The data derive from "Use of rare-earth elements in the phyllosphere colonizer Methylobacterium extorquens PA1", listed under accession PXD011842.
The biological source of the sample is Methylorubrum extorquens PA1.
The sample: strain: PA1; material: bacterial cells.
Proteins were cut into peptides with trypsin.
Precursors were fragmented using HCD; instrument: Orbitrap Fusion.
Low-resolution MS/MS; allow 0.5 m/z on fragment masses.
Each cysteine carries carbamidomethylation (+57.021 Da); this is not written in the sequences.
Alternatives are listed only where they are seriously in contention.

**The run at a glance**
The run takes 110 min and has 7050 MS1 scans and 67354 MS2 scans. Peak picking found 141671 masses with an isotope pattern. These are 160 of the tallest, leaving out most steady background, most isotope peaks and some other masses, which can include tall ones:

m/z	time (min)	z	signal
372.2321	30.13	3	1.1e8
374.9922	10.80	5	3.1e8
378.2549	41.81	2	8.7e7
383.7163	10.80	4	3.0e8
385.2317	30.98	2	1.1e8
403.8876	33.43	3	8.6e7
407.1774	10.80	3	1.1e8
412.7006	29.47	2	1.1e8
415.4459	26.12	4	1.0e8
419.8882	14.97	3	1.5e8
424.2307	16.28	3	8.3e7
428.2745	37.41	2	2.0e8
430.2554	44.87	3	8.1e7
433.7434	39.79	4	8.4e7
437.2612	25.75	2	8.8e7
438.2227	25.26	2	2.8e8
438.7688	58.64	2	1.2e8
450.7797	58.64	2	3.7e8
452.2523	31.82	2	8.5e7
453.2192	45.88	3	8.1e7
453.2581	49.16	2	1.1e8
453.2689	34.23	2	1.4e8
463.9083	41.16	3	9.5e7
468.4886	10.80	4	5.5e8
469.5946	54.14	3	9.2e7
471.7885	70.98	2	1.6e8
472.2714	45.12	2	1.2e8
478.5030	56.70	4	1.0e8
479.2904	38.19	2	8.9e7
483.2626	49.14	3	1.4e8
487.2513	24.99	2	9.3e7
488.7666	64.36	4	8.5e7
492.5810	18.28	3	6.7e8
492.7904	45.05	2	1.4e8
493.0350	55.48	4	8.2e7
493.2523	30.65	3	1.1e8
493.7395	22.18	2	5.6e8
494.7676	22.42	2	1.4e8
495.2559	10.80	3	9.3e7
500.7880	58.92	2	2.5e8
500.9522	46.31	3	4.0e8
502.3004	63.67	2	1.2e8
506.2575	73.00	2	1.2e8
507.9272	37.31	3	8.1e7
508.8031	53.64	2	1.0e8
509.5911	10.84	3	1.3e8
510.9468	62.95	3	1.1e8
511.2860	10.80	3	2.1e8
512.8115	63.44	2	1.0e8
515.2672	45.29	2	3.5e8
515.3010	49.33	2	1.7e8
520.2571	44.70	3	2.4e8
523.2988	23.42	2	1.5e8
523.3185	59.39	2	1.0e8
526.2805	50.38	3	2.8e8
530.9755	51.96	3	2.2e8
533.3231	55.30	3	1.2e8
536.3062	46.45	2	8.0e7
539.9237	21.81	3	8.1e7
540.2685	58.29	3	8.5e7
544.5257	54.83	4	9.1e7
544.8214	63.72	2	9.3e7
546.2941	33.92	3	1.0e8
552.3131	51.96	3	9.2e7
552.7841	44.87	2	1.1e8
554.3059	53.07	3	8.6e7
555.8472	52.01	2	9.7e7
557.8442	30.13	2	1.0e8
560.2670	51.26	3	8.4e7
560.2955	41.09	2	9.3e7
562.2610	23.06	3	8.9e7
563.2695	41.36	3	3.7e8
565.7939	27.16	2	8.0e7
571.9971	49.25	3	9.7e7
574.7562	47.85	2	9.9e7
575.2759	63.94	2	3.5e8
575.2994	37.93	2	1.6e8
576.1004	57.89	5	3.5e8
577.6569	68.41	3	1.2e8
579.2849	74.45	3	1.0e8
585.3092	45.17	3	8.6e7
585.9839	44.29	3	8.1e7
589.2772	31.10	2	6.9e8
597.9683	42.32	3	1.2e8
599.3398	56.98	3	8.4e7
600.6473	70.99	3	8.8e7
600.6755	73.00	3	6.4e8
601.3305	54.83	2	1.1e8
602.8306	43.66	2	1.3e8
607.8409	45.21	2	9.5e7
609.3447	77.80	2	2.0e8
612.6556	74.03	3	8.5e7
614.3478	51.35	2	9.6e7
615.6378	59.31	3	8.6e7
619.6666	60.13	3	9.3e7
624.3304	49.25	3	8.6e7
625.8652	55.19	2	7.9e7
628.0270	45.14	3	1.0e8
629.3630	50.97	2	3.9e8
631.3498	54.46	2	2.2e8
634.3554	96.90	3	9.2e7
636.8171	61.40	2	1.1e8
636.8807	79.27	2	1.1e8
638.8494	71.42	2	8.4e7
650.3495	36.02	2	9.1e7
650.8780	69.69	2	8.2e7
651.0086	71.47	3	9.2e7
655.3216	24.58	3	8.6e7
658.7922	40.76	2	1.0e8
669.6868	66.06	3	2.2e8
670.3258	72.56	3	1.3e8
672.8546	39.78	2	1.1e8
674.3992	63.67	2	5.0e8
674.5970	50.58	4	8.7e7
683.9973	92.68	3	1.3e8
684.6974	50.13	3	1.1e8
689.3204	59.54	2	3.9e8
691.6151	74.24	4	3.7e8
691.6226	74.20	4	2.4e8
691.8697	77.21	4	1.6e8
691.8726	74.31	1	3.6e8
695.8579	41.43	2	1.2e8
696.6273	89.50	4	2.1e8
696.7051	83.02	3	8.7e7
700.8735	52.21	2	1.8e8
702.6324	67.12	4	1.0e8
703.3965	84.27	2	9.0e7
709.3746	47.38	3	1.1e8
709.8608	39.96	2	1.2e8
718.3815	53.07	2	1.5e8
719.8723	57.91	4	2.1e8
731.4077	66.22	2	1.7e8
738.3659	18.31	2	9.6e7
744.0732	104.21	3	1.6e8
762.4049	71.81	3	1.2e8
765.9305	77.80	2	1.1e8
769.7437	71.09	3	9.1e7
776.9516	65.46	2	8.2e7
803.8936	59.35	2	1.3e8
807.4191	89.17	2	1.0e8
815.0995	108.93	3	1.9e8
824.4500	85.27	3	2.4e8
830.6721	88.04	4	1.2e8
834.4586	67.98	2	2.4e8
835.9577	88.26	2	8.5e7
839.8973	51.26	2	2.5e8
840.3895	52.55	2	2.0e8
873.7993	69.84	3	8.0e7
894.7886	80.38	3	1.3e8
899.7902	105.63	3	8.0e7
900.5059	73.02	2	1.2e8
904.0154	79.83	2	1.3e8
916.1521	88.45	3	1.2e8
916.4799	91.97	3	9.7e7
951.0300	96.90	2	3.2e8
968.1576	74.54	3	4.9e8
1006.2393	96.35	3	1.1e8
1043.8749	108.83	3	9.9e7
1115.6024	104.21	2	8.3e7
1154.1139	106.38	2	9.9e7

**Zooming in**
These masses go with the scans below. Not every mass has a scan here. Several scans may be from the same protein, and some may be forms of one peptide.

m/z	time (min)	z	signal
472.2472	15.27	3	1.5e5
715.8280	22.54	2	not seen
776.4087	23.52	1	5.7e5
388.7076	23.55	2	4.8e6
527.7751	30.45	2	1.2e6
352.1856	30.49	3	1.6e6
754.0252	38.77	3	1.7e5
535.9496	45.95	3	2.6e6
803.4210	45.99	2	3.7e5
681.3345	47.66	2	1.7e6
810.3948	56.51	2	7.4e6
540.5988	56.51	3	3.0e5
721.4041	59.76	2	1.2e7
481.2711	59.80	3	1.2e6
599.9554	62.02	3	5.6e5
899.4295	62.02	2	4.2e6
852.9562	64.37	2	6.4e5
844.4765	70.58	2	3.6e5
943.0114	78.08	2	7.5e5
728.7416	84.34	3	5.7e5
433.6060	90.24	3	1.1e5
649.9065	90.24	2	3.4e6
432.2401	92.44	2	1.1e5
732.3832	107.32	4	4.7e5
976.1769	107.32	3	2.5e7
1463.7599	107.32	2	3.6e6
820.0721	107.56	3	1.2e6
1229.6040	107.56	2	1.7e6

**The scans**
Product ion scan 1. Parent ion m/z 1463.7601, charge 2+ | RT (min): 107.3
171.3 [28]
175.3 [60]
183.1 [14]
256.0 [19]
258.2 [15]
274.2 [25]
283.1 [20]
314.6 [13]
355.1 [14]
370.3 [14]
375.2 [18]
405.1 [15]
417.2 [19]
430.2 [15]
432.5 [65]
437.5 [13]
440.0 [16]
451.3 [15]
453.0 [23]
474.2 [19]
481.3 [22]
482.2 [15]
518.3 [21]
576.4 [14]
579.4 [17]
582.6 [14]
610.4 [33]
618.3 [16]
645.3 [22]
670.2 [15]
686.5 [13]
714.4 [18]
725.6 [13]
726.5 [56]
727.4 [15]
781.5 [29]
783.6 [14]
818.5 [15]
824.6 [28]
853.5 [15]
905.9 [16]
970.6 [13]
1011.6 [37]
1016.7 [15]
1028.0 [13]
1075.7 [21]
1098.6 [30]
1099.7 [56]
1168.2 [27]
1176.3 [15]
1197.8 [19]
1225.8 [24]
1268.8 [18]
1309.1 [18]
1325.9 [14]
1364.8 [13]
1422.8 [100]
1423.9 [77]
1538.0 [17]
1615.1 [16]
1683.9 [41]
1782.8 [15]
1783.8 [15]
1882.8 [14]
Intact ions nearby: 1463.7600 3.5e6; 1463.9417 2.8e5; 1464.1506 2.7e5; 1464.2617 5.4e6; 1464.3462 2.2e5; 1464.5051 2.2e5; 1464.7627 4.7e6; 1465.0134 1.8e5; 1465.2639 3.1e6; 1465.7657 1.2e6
Fragment assignments:
- y1, 175.3
- y2, 274.2
- y3, 375.2
- y4, 432.5
- y5, 579.4
- y6, 726.5
- y9, 1011.6
- y10, 1098.6
- y12, 1268.8
- y14, 1422.8
- y16, 1683.9
- b10, 1016.7
- b5-H2O, 518.3
- b12-H2O, 1225.8
- y6 iso1, 727.4
- y14 iso1, 1423.9
Leading candidate: FLSTSPLAAQQVFNPGGLSGLDFFGTVR, confident
From: Porin family protein (KEC54_16105, A0A1P8QT12, Methylorubrum extorquens)

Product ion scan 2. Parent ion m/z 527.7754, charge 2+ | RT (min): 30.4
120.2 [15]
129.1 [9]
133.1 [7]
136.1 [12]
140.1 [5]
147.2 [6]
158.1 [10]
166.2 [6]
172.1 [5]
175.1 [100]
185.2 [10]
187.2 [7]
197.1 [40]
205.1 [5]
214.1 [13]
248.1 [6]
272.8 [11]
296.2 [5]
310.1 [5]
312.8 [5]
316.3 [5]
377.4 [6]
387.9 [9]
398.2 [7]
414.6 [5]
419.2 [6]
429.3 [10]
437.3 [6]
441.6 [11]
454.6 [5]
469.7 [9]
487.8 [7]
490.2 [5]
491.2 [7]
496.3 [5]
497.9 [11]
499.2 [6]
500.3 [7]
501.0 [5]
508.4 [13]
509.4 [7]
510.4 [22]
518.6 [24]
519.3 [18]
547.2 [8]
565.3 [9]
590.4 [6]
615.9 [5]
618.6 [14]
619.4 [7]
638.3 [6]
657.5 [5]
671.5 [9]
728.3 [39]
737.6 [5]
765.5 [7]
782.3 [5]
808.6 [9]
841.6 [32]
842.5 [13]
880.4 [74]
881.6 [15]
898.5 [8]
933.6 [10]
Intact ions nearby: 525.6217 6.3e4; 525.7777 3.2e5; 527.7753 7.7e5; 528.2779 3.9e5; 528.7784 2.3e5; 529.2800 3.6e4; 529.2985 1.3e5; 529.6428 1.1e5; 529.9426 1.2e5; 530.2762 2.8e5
Fragment assignments:
- y1, 175.1
- y3, 437.3
- y4, 508.4
- y6, 728.3
- y7, 841.6
- y8++, 499.2
- b2, 214.1
- b5, 547.2
- b7, 765.5
- b8, 880.4
- y1-NH3, 158.1
- y3-H2O, 419.2
- y4-NH3, 491.2
- b2-NH3, 197.1
- b3-NH3, 310.1
- a6, 590.4
- precursor-H2O++, 518.6
- Imm-F, 120.2
- Imm-Y, 136.1
- y7 iso1, 842.5
- b8 iso1, 881.6
Leading candidate: GRLGYAFDR, confident
From: Porin family protein (KEC54_16105, A0A1P8QT12, Methylorubrum extorquens)

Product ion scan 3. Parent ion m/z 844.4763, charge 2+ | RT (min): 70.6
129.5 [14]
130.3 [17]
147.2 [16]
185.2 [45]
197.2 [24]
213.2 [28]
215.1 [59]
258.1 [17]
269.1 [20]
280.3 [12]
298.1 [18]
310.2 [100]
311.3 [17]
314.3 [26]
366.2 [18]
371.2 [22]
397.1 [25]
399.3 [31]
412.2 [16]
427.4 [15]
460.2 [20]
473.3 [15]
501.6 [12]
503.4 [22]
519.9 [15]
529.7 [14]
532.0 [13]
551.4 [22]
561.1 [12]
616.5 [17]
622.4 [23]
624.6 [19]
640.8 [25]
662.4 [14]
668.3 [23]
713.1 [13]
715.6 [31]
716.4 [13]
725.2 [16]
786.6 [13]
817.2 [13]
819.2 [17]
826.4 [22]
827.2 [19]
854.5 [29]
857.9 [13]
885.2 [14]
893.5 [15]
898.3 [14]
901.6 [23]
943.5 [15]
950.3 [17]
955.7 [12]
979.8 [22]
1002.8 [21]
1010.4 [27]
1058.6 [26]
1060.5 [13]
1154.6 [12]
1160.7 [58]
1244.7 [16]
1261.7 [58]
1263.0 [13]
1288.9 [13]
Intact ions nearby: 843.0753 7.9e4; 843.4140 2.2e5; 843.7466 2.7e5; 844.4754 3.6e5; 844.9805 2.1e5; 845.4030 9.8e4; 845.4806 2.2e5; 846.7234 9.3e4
Fragment assignments:
- y1, 147.2
- y4, 503.4
- y5, 616.5
- y6, 715.6
- y7, 786.6
- y8, 901.6
- y9, 1002.8
- y11, 1160.7
- y12, 1261.7
- b2, 215.1
- b4, 427.4
- y12-NH3, 1244.7
- b2-H2O, 197.2
- b3-H2O, 310.2
- a4, 399.3
Leading candidate: ITIVTTGTN[Deamidated]AVIDQIK, probable
From: Acetolactate synthase small subunit (ilvN, A0A1S1P219, Methylorubrum extorquens)

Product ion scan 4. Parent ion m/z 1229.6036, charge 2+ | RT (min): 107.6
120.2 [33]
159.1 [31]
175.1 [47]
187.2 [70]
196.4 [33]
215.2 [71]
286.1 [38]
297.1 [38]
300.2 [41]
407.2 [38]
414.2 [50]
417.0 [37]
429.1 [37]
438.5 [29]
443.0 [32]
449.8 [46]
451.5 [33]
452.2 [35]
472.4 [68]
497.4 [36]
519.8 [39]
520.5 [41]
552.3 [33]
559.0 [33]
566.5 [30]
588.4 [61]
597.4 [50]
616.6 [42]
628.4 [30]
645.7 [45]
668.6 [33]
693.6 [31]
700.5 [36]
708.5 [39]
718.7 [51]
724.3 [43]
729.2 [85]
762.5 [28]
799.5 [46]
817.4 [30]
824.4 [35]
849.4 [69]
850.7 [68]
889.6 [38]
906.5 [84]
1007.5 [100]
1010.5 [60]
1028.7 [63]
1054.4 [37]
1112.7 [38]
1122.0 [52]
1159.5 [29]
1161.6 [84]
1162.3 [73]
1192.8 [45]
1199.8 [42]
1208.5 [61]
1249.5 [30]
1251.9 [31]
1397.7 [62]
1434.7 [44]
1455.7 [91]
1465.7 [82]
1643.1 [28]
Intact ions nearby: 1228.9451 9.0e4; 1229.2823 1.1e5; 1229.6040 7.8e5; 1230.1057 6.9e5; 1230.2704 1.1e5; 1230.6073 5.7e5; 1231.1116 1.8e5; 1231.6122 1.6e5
Fragment assignments:
- y1, 175.1
- y6, 762.5
- y7, 849.4
- y8, 906.5
- y9, 1007.5
- y11, 1249.5
- b2, 215.2
- a2, 187.2
- Imm-F, 120.2
Leading candidate: TLDATLNSFVFELTGSTEEIDR, probable
From: Acetolactate synthase small subunit (ilvN, A0A1S1P219, Methylorubrum extorquens)

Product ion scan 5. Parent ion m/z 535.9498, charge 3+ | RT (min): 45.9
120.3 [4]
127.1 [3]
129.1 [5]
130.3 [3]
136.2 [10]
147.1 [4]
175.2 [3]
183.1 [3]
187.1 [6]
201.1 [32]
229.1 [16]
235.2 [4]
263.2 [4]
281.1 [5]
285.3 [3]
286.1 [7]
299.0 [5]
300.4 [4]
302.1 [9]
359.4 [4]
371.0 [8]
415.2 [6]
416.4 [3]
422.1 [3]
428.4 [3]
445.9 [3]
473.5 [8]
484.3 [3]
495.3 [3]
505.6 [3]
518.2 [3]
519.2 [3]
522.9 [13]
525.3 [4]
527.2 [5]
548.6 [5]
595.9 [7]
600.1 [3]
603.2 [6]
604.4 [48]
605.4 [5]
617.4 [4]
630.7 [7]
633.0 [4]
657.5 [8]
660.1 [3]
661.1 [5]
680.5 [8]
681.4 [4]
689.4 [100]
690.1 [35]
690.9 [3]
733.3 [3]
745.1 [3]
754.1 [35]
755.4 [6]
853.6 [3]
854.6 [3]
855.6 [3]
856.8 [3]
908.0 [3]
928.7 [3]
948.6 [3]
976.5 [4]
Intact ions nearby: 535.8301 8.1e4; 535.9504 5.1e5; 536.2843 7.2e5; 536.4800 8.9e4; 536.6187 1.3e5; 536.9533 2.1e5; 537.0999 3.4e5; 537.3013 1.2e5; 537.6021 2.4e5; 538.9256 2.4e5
Fragment assignments:
- y1, 175.2
- y6, 603.2
- y6++, 302.1
- y9++, 473.5
- y10++, 522.9
- y11++, 604.4
- y13++, 689.4
- y14++, 754.1
- b2, 229.1
- b3, 286.1
- a2, 201.1
- Imm-Y, 136.2
Leading candidate: VEGLYVNLDRGTGGR, confident
From: Porin family protein (KEC54_16105, A0A1P8QT12, Methylorubrum extorquens)

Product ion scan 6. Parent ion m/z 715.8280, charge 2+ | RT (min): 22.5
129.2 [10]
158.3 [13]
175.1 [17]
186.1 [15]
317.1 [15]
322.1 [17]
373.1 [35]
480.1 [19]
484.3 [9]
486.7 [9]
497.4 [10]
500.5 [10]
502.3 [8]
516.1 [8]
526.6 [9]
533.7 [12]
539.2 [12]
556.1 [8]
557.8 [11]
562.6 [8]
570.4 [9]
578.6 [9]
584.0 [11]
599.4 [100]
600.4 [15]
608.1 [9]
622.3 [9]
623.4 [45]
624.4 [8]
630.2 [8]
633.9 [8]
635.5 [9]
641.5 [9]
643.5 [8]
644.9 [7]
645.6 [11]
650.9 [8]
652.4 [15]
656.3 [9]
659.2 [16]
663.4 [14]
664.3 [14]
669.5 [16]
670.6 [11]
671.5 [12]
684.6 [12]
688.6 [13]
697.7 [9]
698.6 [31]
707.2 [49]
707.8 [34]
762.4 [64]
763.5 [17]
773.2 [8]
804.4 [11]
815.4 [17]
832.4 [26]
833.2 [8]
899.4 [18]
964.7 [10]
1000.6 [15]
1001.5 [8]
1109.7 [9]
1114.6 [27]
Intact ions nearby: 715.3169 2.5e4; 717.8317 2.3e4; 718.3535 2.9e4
Fragment assignments:
- y1, 175.1
- y3, 373.1
- y4, 502.3
- y5, 599.4
- y6, 762.4
- y7, 899.4
- y8, 1000.6
- y9, 1114.6
- y9++, 557.8
- y10++, 623.4
- b2, 186.1
- b3, 317.1
- b7, 832.4
- y4-H2O, 484.3
- b7-NH3, 815.4
- precursor-H2O++, 707.2
- y5 iso1, 600.4
- y6 iso1, 763.5
- b7 iso1, 833.2
- y8 iso1, 1001.5
Leading candidate: NAMNTHYPEPTR, confident
From: Acetolactate synthase small subunit (ilvN, A0A1S1P219, Methylorubrum extorquens)

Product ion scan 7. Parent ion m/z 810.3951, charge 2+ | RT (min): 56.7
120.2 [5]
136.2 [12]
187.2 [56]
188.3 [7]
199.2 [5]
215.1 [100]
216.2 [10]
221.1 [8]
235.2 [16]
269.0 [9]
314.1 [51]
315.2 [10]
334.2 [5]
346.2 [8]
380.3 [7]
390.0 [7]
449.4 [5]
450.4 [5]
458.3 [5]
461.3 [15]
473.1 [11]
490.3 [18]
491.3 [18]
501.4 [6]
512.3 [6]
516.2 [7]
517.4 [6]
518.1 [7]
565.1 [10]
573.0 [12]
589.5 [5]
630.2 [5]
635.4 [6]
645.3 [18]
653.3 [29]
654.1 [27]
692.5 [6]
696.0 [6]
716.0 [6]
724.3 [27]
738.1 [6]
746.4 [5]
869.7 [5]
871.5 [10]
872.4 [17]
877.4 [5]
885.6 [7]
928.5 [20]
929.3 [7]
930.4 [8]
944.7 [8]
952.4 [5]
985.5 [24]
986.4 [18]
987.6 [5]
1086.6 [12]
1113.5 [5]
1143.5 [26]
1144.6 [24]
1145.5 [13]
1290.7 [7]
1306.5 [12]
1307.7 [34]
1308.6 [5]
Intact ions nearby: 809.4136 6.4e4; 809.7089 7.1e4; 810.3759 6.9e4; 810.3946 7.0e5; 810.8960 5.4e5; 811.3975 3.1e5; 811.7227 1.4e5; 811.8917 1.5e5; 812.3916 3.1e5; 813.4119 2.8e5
Fragment assignments:
- y4, 346.2
- y6, 490.3
- y7, 653.3
- y8, 724.3
- y9, 871.5
- y10, 928.5
- y11, 985.5
- y12, 1086.6
- y13, 1143.5
- y14, 1306.5
- b2, 215.1
- b3, 314.1
- b7, 692.5
- y6-NH3, 473.1
- b5-H2O, 516.2
- a2, 187.2
- a4, 449.4
- Imm-F, 120.2
- Imm-Y, 136.2
- y10 iso1, 929.3
- y11 iso1, 986.4
Leading candidate: TLVYGTGGFAYGSGGGR, confident
From: Porin family protein (KEC54_16105, A0A1P8QT12, Methylorubrum extorquens)

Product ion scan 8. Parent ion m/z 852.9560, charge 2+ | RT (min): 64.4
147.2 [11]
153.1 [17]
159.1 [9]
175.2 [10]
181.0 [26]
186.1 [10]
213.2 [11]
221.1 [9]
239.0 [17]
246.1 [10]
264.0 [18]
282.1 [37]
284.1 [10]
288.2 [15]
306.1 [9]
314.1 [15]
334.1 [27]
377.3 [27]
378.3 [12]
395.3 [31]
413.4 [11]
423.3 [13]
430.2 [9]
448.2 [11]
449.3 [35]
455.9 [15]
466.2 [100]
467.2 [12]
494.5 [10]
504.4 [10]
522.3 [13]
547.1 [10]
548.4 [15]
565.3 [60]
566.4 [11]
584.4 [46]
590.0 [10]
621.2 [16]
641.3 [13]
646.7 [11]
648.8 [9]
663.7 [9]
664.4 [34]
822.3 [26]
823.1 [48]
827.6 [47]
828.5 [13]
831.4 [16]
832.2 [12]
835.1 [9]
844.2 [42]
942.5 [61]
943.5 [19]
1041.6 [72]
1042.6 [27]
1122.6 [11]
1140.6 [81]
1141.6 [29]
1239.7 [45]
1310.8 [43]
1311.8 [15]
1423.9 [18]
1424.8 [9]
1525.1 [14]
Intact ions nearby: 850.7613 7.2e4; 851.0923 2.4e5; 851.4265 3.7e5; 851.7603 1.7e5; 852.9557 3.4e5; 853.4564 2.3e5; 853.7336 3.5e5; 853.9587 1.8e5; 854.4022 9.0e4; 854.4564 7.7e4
Fragment assignments:
- y1, 175.2
- y2, 246.1
- y4, 430.2
- y6, 584.4
- y8, 827.6
- y9, 942.5
- y10, 1041.6
- y11, 1140.6
- y12, 1239.7
- y13, 1310.8
- y14, 1423.9
- b1, 181.0
- b2, 282.1
- b3, 395.3
- b4, 466.2
- b5, 565.3
- b6, 664.4
- y11-H2O, 1122.6
- b2-H2O, 264.0
- b3-H2O, 377.3
- b4-H2O, 448.2
- a1, 153.1
- precursor-H2O++, 844.2
- b4 iso1, 467.2
- y8 iso1, 828.5
- y9 iso1, 943.5
- y10 iso1, 1042.6
- y11 iso1, 1141.6
- y13 iso1, 1311.8
- y14 iso1, 1424.8
Leading candidate: [Carbamyl]-HTLAVVVDNEPGALAR, probable
From: Acetolactate synthase small subunit (ilvN, A0A1S1P219, Methylorubrum extorquens)

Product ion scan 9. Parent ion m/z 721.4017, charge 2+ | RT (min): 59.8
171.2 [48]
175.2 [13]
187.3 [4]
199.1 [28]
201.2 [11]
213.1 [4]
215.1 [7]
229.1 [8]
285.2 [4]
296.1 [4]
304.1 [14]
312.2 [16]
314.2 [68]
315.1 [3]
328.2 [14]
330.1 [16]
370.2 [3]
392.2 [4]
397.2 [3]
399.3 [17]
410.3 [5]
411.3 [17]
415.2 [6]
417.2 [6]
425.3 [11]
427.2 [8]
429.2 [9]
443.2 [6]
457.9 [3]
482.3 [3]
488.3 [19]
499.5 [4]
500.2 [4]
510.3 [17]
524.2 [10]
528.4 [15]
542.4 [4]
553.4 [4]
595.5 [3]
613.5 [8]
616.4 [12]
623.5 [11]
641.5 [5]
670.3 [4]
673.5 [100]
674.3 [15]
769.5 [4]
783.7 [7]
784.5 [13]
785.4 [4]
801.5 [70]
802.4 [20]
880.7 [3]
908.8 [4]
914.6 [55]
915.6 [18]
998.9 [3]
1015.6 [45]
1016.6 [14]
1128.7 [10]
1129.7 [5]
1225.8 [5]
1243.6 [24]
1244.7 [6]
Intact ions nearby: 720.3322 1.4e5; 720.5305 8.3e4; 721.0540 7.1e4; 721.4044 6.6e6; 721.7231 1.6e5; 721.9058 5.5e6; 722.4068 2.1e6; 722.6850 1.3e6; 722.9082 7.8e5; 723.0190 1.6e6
Fragment assignments:
- y1, 175.2
- y2, 304.1
- y3, 417.2
- y4, 488.3
- y5, 616.4
- y6, 673.5
- y7, 801.5
- y8, 914.6
- y8++, 457.9
- y9, 1015.6
- y10, 1128.7
- y11, 1243.6
- b2, 199.1
- b3, 314.2
- b4, 427.2
- b5, 528.4
- b6, 641.5
- b7, 769.5
- y7-NH3, 784.5
- y7-H2O++, 392.2
- y11-H2O, 1225.8
- b3-H2O, 296.1
- b4-NH3, 410.3
- b5-H2O, 510.3
- b6-H2O, 623.5
- a2, 171.2
- a4 or y3-H2O, 399.3
- y6 iso1, 674.3
- y7-NH3 iso1, 785.4
- y7 iso1, 802.4
- y8 iso1, 915.6
- y9 iso1, 1016.6
- y10 iso1, 1129.7
- y11 iso1, 1244.7
Leading candidate: VVDLTLQGQALER, confident
From: Acetolactate synthase small subunit (ilvN, A0A1S1P219, Methylorubrum extorquens)

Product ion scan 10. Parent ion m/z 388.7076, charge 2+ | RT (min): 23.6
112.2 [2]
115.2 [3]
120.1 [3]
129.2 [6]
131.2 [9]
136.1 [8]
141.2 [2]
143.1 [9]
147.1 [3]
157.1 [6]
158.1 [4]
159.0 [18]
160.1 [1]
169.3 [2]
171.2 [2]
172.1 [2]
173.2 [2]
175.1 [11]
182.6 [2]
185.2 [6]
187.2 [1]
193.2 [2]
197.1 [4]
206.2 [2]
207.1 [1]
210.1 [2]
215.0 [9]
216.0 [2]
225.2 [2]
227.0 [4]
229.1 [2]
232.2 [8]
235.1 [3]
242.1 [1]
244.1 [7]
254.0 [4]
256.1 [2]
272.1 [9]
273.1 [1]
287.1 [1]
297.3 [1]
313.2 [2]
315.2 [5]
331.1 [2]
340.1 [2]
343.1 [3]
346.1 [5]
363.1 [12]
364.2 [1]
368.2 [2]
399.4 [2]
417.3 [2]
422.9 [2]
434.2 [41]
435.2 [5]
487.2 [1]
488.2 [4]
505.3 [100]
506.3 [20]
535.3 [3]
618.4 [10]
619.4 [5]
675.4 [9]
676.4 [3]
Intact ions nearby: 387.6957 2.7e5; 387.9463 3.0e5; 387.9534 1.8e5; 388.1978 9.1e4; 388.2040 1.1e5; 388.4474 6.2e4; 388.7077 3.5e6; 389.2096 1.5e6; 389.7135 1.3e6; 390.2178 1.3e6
Fragment assignments:
- y1, 175.1
- y2, 232.2
- y3, 363.1
- y4, 434.2
- y5, 505.3
- y6, 618.4
- y7, 675.4
- b2, 159.0
- b3, 272.1
- b4, 343.1
- y1-H2O, 157.1
- y2-NH3, 215.0
- y3-NH3, 346.1
- y5-NH3, 488.2
- a2, 131.2
- a3, 244.1
- y3 iso1, 364.2
- y4 iso1, 435.2
- y5 iso1, 506.3
- y6 iso1, 619.4
- y7 iso1, 676.4
Leading candidate: TGIAAMGR, confident
From: Acetolactate synthase small subunit (ilvN, A0A1S1P219, Methylorubrum extorquens)

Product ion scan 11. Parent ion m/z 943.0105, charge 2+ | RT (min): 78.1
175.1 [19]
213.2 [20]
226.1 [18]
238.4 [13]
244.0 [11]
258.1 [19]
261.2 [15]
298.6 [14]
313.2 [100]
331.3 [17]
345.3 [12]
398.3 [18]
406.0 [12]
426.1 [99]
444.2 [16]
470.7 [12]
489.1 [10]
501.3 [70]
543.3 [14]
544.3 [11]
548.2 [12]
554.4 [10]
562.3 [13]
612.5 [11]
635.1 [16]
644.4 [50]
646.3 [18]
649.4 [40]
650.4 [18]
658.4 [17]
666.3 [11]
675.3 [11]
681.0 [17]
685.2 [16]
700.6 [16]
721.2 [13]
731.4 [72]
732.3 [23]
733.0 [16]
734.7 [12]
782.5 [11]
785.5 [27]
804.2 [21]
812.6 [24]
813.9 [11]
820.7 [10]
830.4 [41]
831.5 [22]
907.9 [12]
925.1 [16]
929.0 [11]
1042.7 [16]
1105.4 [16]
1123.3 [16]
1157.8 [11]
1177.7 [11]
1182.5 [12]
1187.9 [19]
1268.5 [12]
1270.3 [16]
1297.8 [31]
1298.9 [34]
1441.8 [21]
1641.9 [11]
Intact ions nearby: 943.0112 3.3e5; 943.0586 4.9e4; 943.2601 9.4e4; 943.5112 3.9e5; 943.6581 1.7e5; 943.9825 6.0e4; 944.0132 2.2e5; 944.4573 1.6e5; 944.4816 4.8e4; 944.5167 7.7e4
Fragment assignments:
- y1, 175.1
- y6, 644.4
- y7, 731.4
- y8, 830.4
- y10, 1042.7
- y13, 1297.8
- y13++, 649.4
- y15, 1441.8
- y17, 1641.9
- b2, 244.0
- b3, 331.3
- b4, 444.2
- b5, 501.3
- b7, 685.2
- b14, 1298.9
- b2-H2O, 226.1
- b3-H2O, 313.2
- b4-H2O, 426.1
- y17-H2O++ or y8-H2O, 812.6
- y7 iso1, 732.3
- y8 iso1, 831.5
Leading candidate: [Carbamyl]-TVSIGSPGTVLVSGGQQVR, probable
From: Porin family protein (KEC54_16105, A0A1P8QT12, Methylorubrum extorquens)

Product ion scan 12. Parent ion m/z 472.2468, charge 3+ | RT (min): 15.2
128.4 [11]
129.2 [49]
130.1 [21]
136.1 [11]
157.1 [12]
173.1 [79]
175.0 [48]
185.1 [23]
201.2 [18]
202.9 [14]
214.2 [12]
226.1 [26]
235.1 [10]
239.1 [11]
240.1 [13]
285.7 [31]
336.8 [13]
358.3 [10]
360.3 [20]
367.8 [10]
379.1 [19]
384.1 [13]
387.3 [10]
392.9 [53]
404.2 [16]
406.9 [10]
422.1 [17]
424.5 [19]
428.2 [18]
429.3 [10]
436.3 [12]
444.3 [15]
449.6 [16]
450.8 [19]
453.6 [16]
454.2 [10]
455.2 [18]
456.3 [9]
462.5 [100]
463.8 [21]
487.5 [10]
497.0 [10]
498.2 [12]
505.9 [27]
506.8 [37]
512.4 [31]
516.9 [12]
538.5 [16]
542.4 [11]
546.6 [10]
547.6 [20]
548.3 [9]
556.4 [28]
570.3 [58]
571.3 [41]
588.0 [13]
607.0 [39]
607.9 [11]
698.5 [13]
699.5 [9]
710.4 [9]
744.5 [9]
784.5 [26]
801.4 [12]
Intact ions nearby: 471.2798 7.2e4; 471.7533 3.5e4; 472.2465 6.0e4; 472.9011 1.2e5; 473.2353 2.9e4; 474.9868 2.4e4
Fragment assignments:
- y3, 360.3
- y5, 570.3
- y5++, 285.7
- y6, 698.5
- y8++, 462.5
- y9++, 505.9
- y10++, 556.4
- y11++, 607.0
- b2, 202.9
- y1-H2O, 157.1
- b2-H2O, 185.1
- y1 or a2, 175.0
Leading candidate: DSTTSPQKPLGQR, confident
From: YihY/virulence factor BrkB family protein (KEC54_04365, A0AAX3WJQ1, Methylorubrum extorquens)

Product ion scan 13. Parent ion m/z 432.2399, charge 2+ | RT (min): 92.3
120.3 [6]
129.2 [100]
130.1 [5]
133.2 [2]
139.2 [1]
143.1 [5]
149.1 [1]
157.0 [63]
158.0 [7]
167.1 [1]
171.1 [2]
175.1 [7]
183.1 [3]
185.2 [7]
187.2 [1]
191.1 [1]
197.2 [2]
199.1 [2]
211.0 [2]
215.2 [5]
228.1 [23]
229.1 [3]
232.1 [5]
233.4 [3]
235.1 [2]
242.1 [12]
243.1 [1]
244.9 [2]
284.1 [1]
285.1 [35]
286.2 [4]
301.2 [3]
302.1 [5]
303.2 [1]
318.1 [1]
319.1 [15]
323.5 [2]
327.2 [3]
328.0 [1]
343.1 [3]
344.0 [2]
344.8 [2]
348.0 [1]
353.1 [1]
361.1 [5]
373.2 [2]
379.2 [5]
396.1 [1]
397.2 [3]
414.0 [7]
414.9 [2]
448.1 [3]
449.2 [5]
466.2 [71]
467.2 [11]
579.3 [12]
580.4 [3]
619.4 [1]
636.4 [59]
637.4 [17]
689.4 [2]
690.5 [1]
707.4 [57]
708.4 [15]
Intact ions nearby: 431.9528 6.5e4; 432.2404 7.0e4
Fragment assignments:
- y1, 175.1
- y2, 232.1
- y3, 319.1
- y4, 466.2
- y5, 579.3
- y6, 636.4
- y7, 707.4
- b1, 157.0
- b2, 228.1
- b3, 285.1
- y2-NH3, 215.2
- y3-H2O, 301.2
- y3-NH3, 302.1
- y4-H2O, 448.1
- y4-NH3, 449.2
- a1, 129.2
- y4 iso1, 467.2
- y5 iso1, 580.4
- y6 iso1, 637.4
- y7 iso1, 708.4
Leading candidate: [Carbamyl]-IAGLFSGR, probable
From: Acetolactate synthase small subunit (ilvN, A0A1S1P219, Methylorubrum extorquens)

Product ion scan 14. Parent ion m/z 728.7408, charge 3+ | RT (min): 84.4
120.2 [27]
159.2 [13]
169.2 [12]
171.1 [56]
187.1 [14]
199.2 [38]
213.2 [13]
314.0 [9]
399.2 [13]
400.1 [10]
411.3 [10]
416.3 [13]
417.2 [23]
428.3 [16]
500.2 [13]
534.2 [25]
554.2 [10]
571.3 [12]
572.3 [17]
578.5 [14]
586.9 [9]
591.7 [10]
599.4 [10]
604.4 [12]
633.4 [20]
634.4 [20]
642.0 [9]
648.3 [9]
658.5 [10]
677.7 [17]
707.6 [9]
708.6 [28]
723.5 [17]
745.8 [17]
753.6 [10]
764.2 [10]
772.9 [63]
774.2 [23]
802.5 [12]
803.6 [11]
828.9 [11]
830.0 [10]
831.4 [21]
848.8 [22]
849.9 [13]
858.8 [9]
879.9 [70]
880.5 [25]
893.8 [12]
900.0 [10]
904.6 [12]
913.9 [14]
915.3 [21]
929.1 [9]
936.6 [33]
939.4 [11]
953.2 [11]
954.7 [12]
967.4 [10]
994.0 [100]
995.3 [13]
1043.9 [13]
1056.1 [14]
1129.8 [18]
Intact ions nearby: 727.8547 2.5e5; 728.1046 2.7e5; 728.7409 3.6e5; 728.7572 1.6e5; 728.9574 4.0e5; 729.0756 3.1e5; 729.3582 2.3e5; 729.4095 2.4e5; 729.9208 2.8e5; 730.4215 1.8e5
Relative to scan 9, the neutral mass is about 742.41 Da heavier. The peaks in common include that scan's b2 and b3. Shifted by that mass, divided by the ion's charge: scan 9's y8++ to 828.9 (y14++ here).
Fragment assignments:
- y12++, 708.6
- y13++, 772.9
- y14++, 828.9
- y15++, 879.9
- y15+++, 586.9
- y17++, 994.0
- b2, 199.2
- b3, 314.0
- b9, 954.7
- b12++, 634.4
- b16++, 913.9
- b16-H2O++, 904.6
- a2, 171.1
Leading candidate: VVDLTLQGQALERELCLVK, probable
From: Acetolactate synthase small subunit (ilvN, A0A1S1P219, Methylorubrum extorquens)

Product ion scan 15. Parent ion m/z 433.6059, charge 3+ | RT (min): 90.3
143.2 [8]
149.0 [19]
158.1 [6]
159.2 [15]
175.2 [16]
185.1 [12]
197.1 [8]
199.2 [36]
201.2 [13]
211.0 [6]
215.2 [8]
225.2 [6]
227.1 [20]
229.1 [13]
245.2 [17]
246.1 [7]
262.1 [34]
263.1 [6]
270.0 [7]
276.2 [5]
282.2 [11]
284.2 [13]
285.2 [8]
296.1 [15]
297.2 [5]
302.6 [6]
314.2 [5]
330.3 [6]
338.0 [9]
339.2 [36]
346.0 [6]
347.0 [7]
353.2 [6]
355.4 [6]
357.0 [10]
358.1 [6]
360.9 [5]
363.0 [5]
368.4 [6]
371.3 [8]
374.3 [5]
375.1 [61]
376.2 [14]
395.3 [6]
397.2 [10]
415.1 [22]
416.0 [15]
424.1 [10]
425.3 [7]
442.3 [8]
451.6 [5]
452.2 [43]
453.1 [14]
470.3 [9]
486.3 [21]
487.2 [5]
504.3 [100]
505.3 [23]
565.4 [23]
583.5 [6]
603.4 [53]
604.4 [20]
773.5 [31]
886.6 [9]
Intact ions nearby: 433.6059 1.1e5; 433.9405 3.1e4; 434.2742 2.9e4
Fragment assignments:
- y1, 175.2
- y2, 262.1
- y3, 375.1
- y4, 504.3
- y5, 603.4
- y7, 773.5
- y8, 886.6
- b2, 227.1
- b3, 314.2
- b6, 583.5
- y1-NH3, 158.1
- y2-NH3, 245.2
- y4-H2O, 486.3
- b3-H2O, 296.1
- b4-H2O, 395.3
- b6-H2O, 565.4
- a2, 199.2
- y3 iso1, 376.2
- y4 iso1, 505.3
- y5 iso1, 604.4
Leading candidate: LLSVIGLVEISR, confident
From: Acetolactate synthase small subunit (ilvN, A0A1S1P219, Methylorubrum extorquens)

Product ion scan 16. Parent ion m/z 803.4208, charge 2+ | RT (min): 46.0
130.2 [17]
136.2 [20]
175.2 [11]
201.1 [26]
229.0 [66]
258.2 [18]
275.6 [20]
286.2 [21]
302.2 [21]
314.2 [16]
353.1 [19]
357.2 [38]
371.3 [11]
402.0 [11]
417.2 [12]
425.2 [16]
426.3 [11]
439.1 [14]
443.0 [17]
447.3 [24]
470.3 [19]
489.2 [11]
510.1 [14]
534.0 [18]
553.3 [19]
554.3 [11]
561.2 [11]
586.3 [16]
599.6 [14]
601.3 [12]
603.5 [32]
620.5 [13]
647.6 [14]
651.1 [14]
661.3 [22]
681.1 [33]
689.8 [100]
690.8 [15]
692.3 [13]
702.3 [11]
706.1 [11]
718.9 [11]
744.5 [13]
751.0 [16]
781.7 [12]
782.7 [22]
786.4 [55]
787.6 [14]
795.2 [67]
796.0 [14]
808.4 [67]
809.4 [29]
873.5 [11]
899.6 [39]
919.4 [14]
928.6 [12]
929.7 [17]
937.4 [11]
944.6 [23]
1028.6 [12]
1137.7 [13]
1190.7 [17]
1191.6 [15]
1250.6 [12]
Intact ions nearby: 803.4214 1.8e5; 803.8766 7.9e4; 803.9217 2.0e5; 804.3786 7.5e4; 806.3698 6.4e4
Same neutral mass as scan 5, at another charge and at about the same time. The peaks in common include scan 5's b2, b3, y1, y6 and y13++.
Fragment assignments:
- y1, 175.2
- y5, 447.3
- y6, 603.5
- y13++, 689.8
- b2, 229.0
- b3, 286.2
- b6, 661.3
- y6-NH3, 586.3
- a2, 201.1
- a3, 258.2
- a4, 371.3
- Imm-Y, 136.2
Leading candidate: VEGLYVNLDRGTGGR, probable
From: Porin family protein (KEC54_16105, A0A1P8QT12, Methylorubrum extorquens)

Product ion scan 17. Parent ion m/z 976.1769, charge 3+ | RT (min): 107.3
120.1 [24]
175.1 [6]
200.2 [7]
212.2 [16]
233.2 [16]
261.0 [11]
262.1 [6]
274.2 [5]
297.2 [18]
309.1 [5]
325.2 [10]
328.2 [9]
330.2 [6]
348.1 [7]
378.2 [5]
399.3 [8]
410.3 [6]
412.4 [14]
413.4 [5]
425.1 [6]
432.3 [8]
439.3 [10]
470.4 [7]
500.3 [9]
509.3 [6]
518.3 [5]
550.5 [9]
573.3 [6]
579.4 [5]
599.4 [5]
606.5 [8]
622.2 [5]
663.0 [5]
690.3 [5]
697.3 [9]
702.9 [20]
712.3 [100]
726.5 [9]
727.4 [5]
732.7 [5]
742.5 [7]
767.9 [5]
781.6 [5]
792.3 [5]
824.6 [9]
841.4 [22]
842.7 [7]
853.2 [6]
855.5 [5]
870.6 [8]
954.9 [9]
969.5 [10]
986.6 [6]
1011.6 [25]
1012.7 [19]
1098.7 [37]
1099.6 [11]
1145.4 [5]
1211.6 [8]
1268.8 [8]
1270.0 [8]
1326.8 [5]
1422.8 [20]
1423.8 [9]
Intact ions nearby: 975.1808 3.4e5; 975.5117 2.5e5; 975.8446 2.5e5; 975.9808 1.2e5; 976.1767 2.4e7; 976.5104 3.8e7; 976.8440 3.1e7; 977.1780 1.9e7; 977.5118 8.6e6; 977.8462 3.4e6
Same neutral mass as scan 1, in a different charge state and at about the same time. Shared peaks include that scan's y2, y4, y5, y6, y9, y10, y12 and y14.
Fragment assignments:
- y1, 175.1
- y2, 274.2
- y4, 432.3
- y5, 579.4
- y6, 726.5
- y7, 841.4
- y9, 1011.6
- y10, 1098.7
- y11, 1211.6
- y11++, 606.5
- y12, 1268.8
- y14, 1422.8
- y14++, 712.3
- b2, 261.0
- b3, 348.1
- y7-NH3, 824.6
- y14-H2O++, 702.9
- b3-H2O, 330.2
- b5-H2O, 518.3
- b9-H2O, 870.6
- a2, 233.2
- Imm-F, 120.1
- y6 iso1, 727.4
- y9 iso1, 1012.7
- y10 iso1, 1099.6
- y14 iso1, 1423.8
Leading candidate: FLSTSPLAAQQVFNPGGLSGLDFFGTVR, confident
From: Porin family protein (KEC54_16105, A0A1P8QT12, Methylorubrum extorquens)

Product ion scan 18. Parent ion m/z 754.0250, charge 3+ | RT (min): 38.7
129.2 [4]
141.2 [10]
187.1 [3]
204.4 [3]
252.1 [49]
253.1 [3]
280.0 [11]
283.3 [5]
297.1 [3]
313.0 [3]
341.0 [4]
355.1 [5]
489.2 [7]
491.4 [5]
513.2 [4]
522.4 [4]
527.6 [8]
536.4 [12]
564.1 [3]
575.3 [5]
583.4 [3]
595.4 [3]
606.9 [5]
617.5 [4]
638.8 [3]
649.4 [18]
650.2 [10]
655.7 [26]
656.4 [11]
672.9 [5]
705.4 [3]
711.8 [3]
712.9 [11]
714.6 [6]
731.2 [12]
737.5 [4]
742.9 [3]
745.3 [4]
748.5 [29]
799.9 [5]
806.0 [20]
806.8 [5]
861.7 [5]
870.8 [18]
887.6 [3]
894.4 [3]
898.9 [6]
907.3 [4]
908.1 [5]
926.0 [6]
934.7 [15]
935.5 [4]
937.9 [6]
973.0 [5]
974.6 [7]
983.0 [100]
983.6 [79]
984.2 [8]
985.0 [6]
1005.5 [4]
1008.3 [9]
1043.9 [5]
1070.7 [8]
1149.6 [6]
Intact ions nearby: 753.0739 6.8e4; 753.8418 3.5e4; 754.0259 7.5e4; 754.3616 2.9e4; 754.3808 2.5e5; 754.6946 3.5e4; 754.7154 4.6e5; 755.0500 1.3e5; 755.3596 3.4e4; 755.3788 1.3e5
Fragment assignments:
- y8, 974.6
- y9++, 536.4
- y11++, 649.4
- y12++, 731.2
- y17++, 1008.3
- b10++, 595.4
Leading candidate: MNAMNTHYPEPTRIESVNR, probable
From: Acetolactate synthase small subunit (ilvN, A0A1S1P219, Methylorubrum extorquens)

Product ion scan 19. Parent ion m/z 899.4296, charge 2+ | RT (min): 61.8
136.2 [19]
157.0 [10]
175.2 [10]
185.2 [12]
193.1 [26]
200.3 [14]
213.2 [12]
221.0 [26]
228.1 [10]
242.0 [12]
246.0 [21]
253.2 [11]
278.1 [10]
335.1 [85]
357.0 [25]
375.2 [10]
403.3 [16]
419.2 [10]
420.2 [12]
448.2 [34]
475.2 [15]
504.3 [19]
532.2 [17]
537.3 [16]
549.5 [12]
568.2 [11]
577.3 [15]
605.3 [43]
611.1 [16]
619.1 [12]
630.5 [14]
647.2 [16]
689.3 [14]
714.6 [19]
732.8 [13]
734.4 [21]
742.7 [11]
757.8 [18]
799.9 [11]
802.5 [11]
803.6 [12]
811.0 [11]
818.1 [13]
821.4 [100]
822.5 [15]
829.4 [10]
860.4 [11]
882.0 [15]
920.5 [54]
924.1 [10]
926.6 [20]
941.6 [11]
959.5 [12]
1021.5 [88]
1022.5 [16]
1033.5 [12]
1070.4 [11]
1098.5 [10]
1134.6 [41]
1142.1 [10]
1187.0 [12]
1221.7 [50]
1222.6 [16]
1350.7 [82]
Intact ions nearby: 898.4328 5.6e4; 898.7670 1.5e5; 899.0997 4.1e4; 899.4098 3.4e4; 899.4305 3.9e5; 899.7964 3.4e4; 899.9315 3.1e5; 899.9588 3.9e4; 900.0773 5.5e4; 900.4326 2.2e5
Fragment assignments:
- y1, 175.2
- y3, 375.2
- y4, 504.3
- y5, 605.3
- y6, 734.4
- y7, 821.4
- y8, 920.5
- y9, 1021.5
- y10, 1134.6
- y11, 1221.7
- y12, 1350.7
- b2, 221.0
- b3, 335.1
- b4, 448.2
- b5, 577.3
- y2-H2O, 228.1
- b6-NH3, 647.2
- b8-H2O, 860.4
- b9-H2O, 959.5
- a2, 193.1
- a4, 420.2
- Imm-Y, 136.2
- y7 iso1, 822.5
- y9 iso1, 1022.5
- y11 iso1, 1222.6
Leading candidate: GYNIESLTVSETEEAR, confident
From: Acetolactate synthase small subunit (ilvN, A0A1S1P219, Methylorubrum extorquens)

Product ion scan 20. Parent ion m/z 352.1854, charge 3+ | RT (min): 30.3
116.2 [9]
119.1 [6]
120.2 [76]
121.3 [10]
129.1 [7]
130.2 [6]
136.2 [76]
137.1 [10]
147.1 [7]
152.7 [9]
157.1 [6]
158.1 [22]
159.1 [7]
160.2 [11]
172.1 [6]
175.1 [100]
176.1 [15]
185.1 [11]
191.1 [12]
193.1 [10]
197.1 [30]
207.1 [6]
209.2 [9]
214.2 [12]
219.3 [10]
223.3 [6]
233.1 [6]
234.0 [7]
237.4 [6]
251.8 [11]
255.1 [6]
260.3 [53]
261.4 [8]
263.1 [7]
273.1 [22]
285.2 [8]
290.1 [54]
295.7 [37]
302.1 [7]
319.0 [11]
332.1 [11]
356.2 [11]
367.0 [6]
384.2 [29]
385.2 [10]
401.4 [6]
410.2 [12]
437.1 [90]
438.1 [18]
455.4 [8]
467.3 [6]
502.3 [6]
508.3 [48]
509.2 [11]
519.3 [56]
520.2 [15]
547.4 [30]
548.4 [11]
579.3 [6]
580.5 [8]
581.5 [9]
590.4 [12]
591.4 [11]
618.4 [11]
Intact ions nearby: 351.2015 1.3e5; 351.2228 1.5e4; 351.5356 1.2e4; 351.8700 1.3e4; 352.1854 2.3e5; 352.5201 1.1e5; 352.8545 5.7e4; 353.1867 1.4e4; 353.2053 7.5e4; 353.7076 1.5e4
The same neutral mass as scan 2, in a different charge state and at about the same time. The peaks in common include scan 2's b2, b5, y1, y3 and y4.
Fragment assignments:
- y1, 175.1
- y2, 290.1
- y3, 437.1
- y3++, 219.3
- y4, 508.3
- b2, 214.2
- b4, 384.2
- b5, 547.4
- b6, 618.4
- y1-H2O, 157.1
- y1-NH3, 158.1
- y2-NH3, 273.1
- b2-NH3, 197.1
- Imm-F, 120.2
- Imm-Y, 136.2
- b4 iso1, 385.2
- y3 iso1, 438.1
- y4 iso1, 509.2
- b5 iso1, 548.4
Leading candidate: GRLGYAFDR, confident
From: Porin family protein (KEC54_16105, A0A1P8QT12, Methylorubrum extorquens)

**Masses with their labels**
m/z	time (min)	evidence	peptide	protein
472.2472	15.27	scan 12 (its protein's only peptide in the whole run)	DSTTSPQKPLGQR	YihY/virulence factor BrkB family protein (A0AAX3WJQ1) (rests on one peptide)
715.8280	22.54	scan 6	NAMNTHYPEPTR	ilvN
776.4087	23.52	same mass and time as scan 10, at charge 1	TGIAAMGR	ilvN
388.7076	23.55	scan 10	TGIAAMGR	ilvN
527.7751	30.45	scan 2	GRLGYAFDR	Porin family protein (A0A1P8QT12)
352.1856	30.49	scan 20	GRLGYAFDR	Porin family protein (A0A1P8QT12)
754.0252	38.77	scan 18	MNAMNTHYPEPTRIESVNR	ilvN
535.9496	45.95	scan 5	VEGLYVNLDRGTGGR	Porin family protein (A0A1P8QT12)
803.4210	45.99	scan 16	VEGLYVNLDRGTGGR	Porin family protein (A0A1P8QT12)
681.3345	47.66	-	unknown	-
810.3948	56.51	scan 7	TLVYGTGGFAYGSGGGR	Porin family protein (A0A1P8QT12)
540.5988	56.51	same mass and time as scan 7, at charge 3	TLVYGTGGFAYGSGGGR	Porin family protein (A0A1P8QT12)
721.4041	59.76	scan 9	VVDLTLQGQALER	ilvN
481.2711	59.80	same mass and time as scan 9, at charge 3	VVDLTLQGQALER	ilvN
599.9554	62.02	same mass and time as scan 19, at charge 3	GYNIESLTVSETEEAR	ilvN
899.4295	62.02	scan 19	GYNIESLTVSETEEAR	ilvN
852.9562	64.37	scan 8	[Carbamyl]-HTLAVVVDNEPGALAR	ilvN
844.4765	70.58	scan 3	ITIVTTGTN[Deamidated]AVIDQIK	ilvN
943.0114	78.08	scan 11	[Carbamyl]-TVSIGSPGTVLVSGGQQVR	Porin family protein (A0A1P8QT12)
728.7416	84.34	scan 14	VVDLTLQGQALERELCLVK	ilvN
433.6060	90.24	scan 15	LLSVIGLVEISR	ilvN
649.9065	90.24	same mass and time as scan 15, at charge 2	LLSVIGLVEISR	ilvN
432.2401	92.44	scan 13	[Carbamyl]-IAGLFSGR	ilvN
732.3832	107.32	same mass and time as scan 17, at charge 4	FLSTSPLAAQQVFNPGGLSGLDFFGTVR	Porin family protein (A0A1P8QT12)
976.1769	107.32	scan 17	FLSTSPLAAQQVFNPGGLSGLDFFGTVR	Porin family protein (A0A1P8QT12)
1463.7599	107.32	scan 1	FLSTSPLAAQQVFNPGGLSGLDFFGTVR	Porin family protein (A0A1P8QT12)
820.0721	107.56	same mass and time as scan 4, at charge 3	TLDATLNSFVFELTGSTEEIDR	ilvN
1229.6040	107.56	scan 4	TLDATLNSFVFELTGSTEEIDR	ilvN

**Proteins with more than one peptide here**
- Scans 1, 2, 5, 7, 11, 16, 17 and 20: 5 peptides of Porin family protein (KEC54_16105, A0A1P8QT12, Methylorubrum extorquens). These scans cover residues 133-186, 229-243 and 254-272 of its 290 residues.
- Scans 3, 4, 6, 8, 9, 10, 13, 14, 15, 18 and 19: 11 peptides of Acetolactate synthase small subunit (ilvN, A0A1S1P219, Methylorubrum extorquens). These scans cover residues 1-59, 64-79, 91-109, 131-152 and 156-175 of its 180 residues.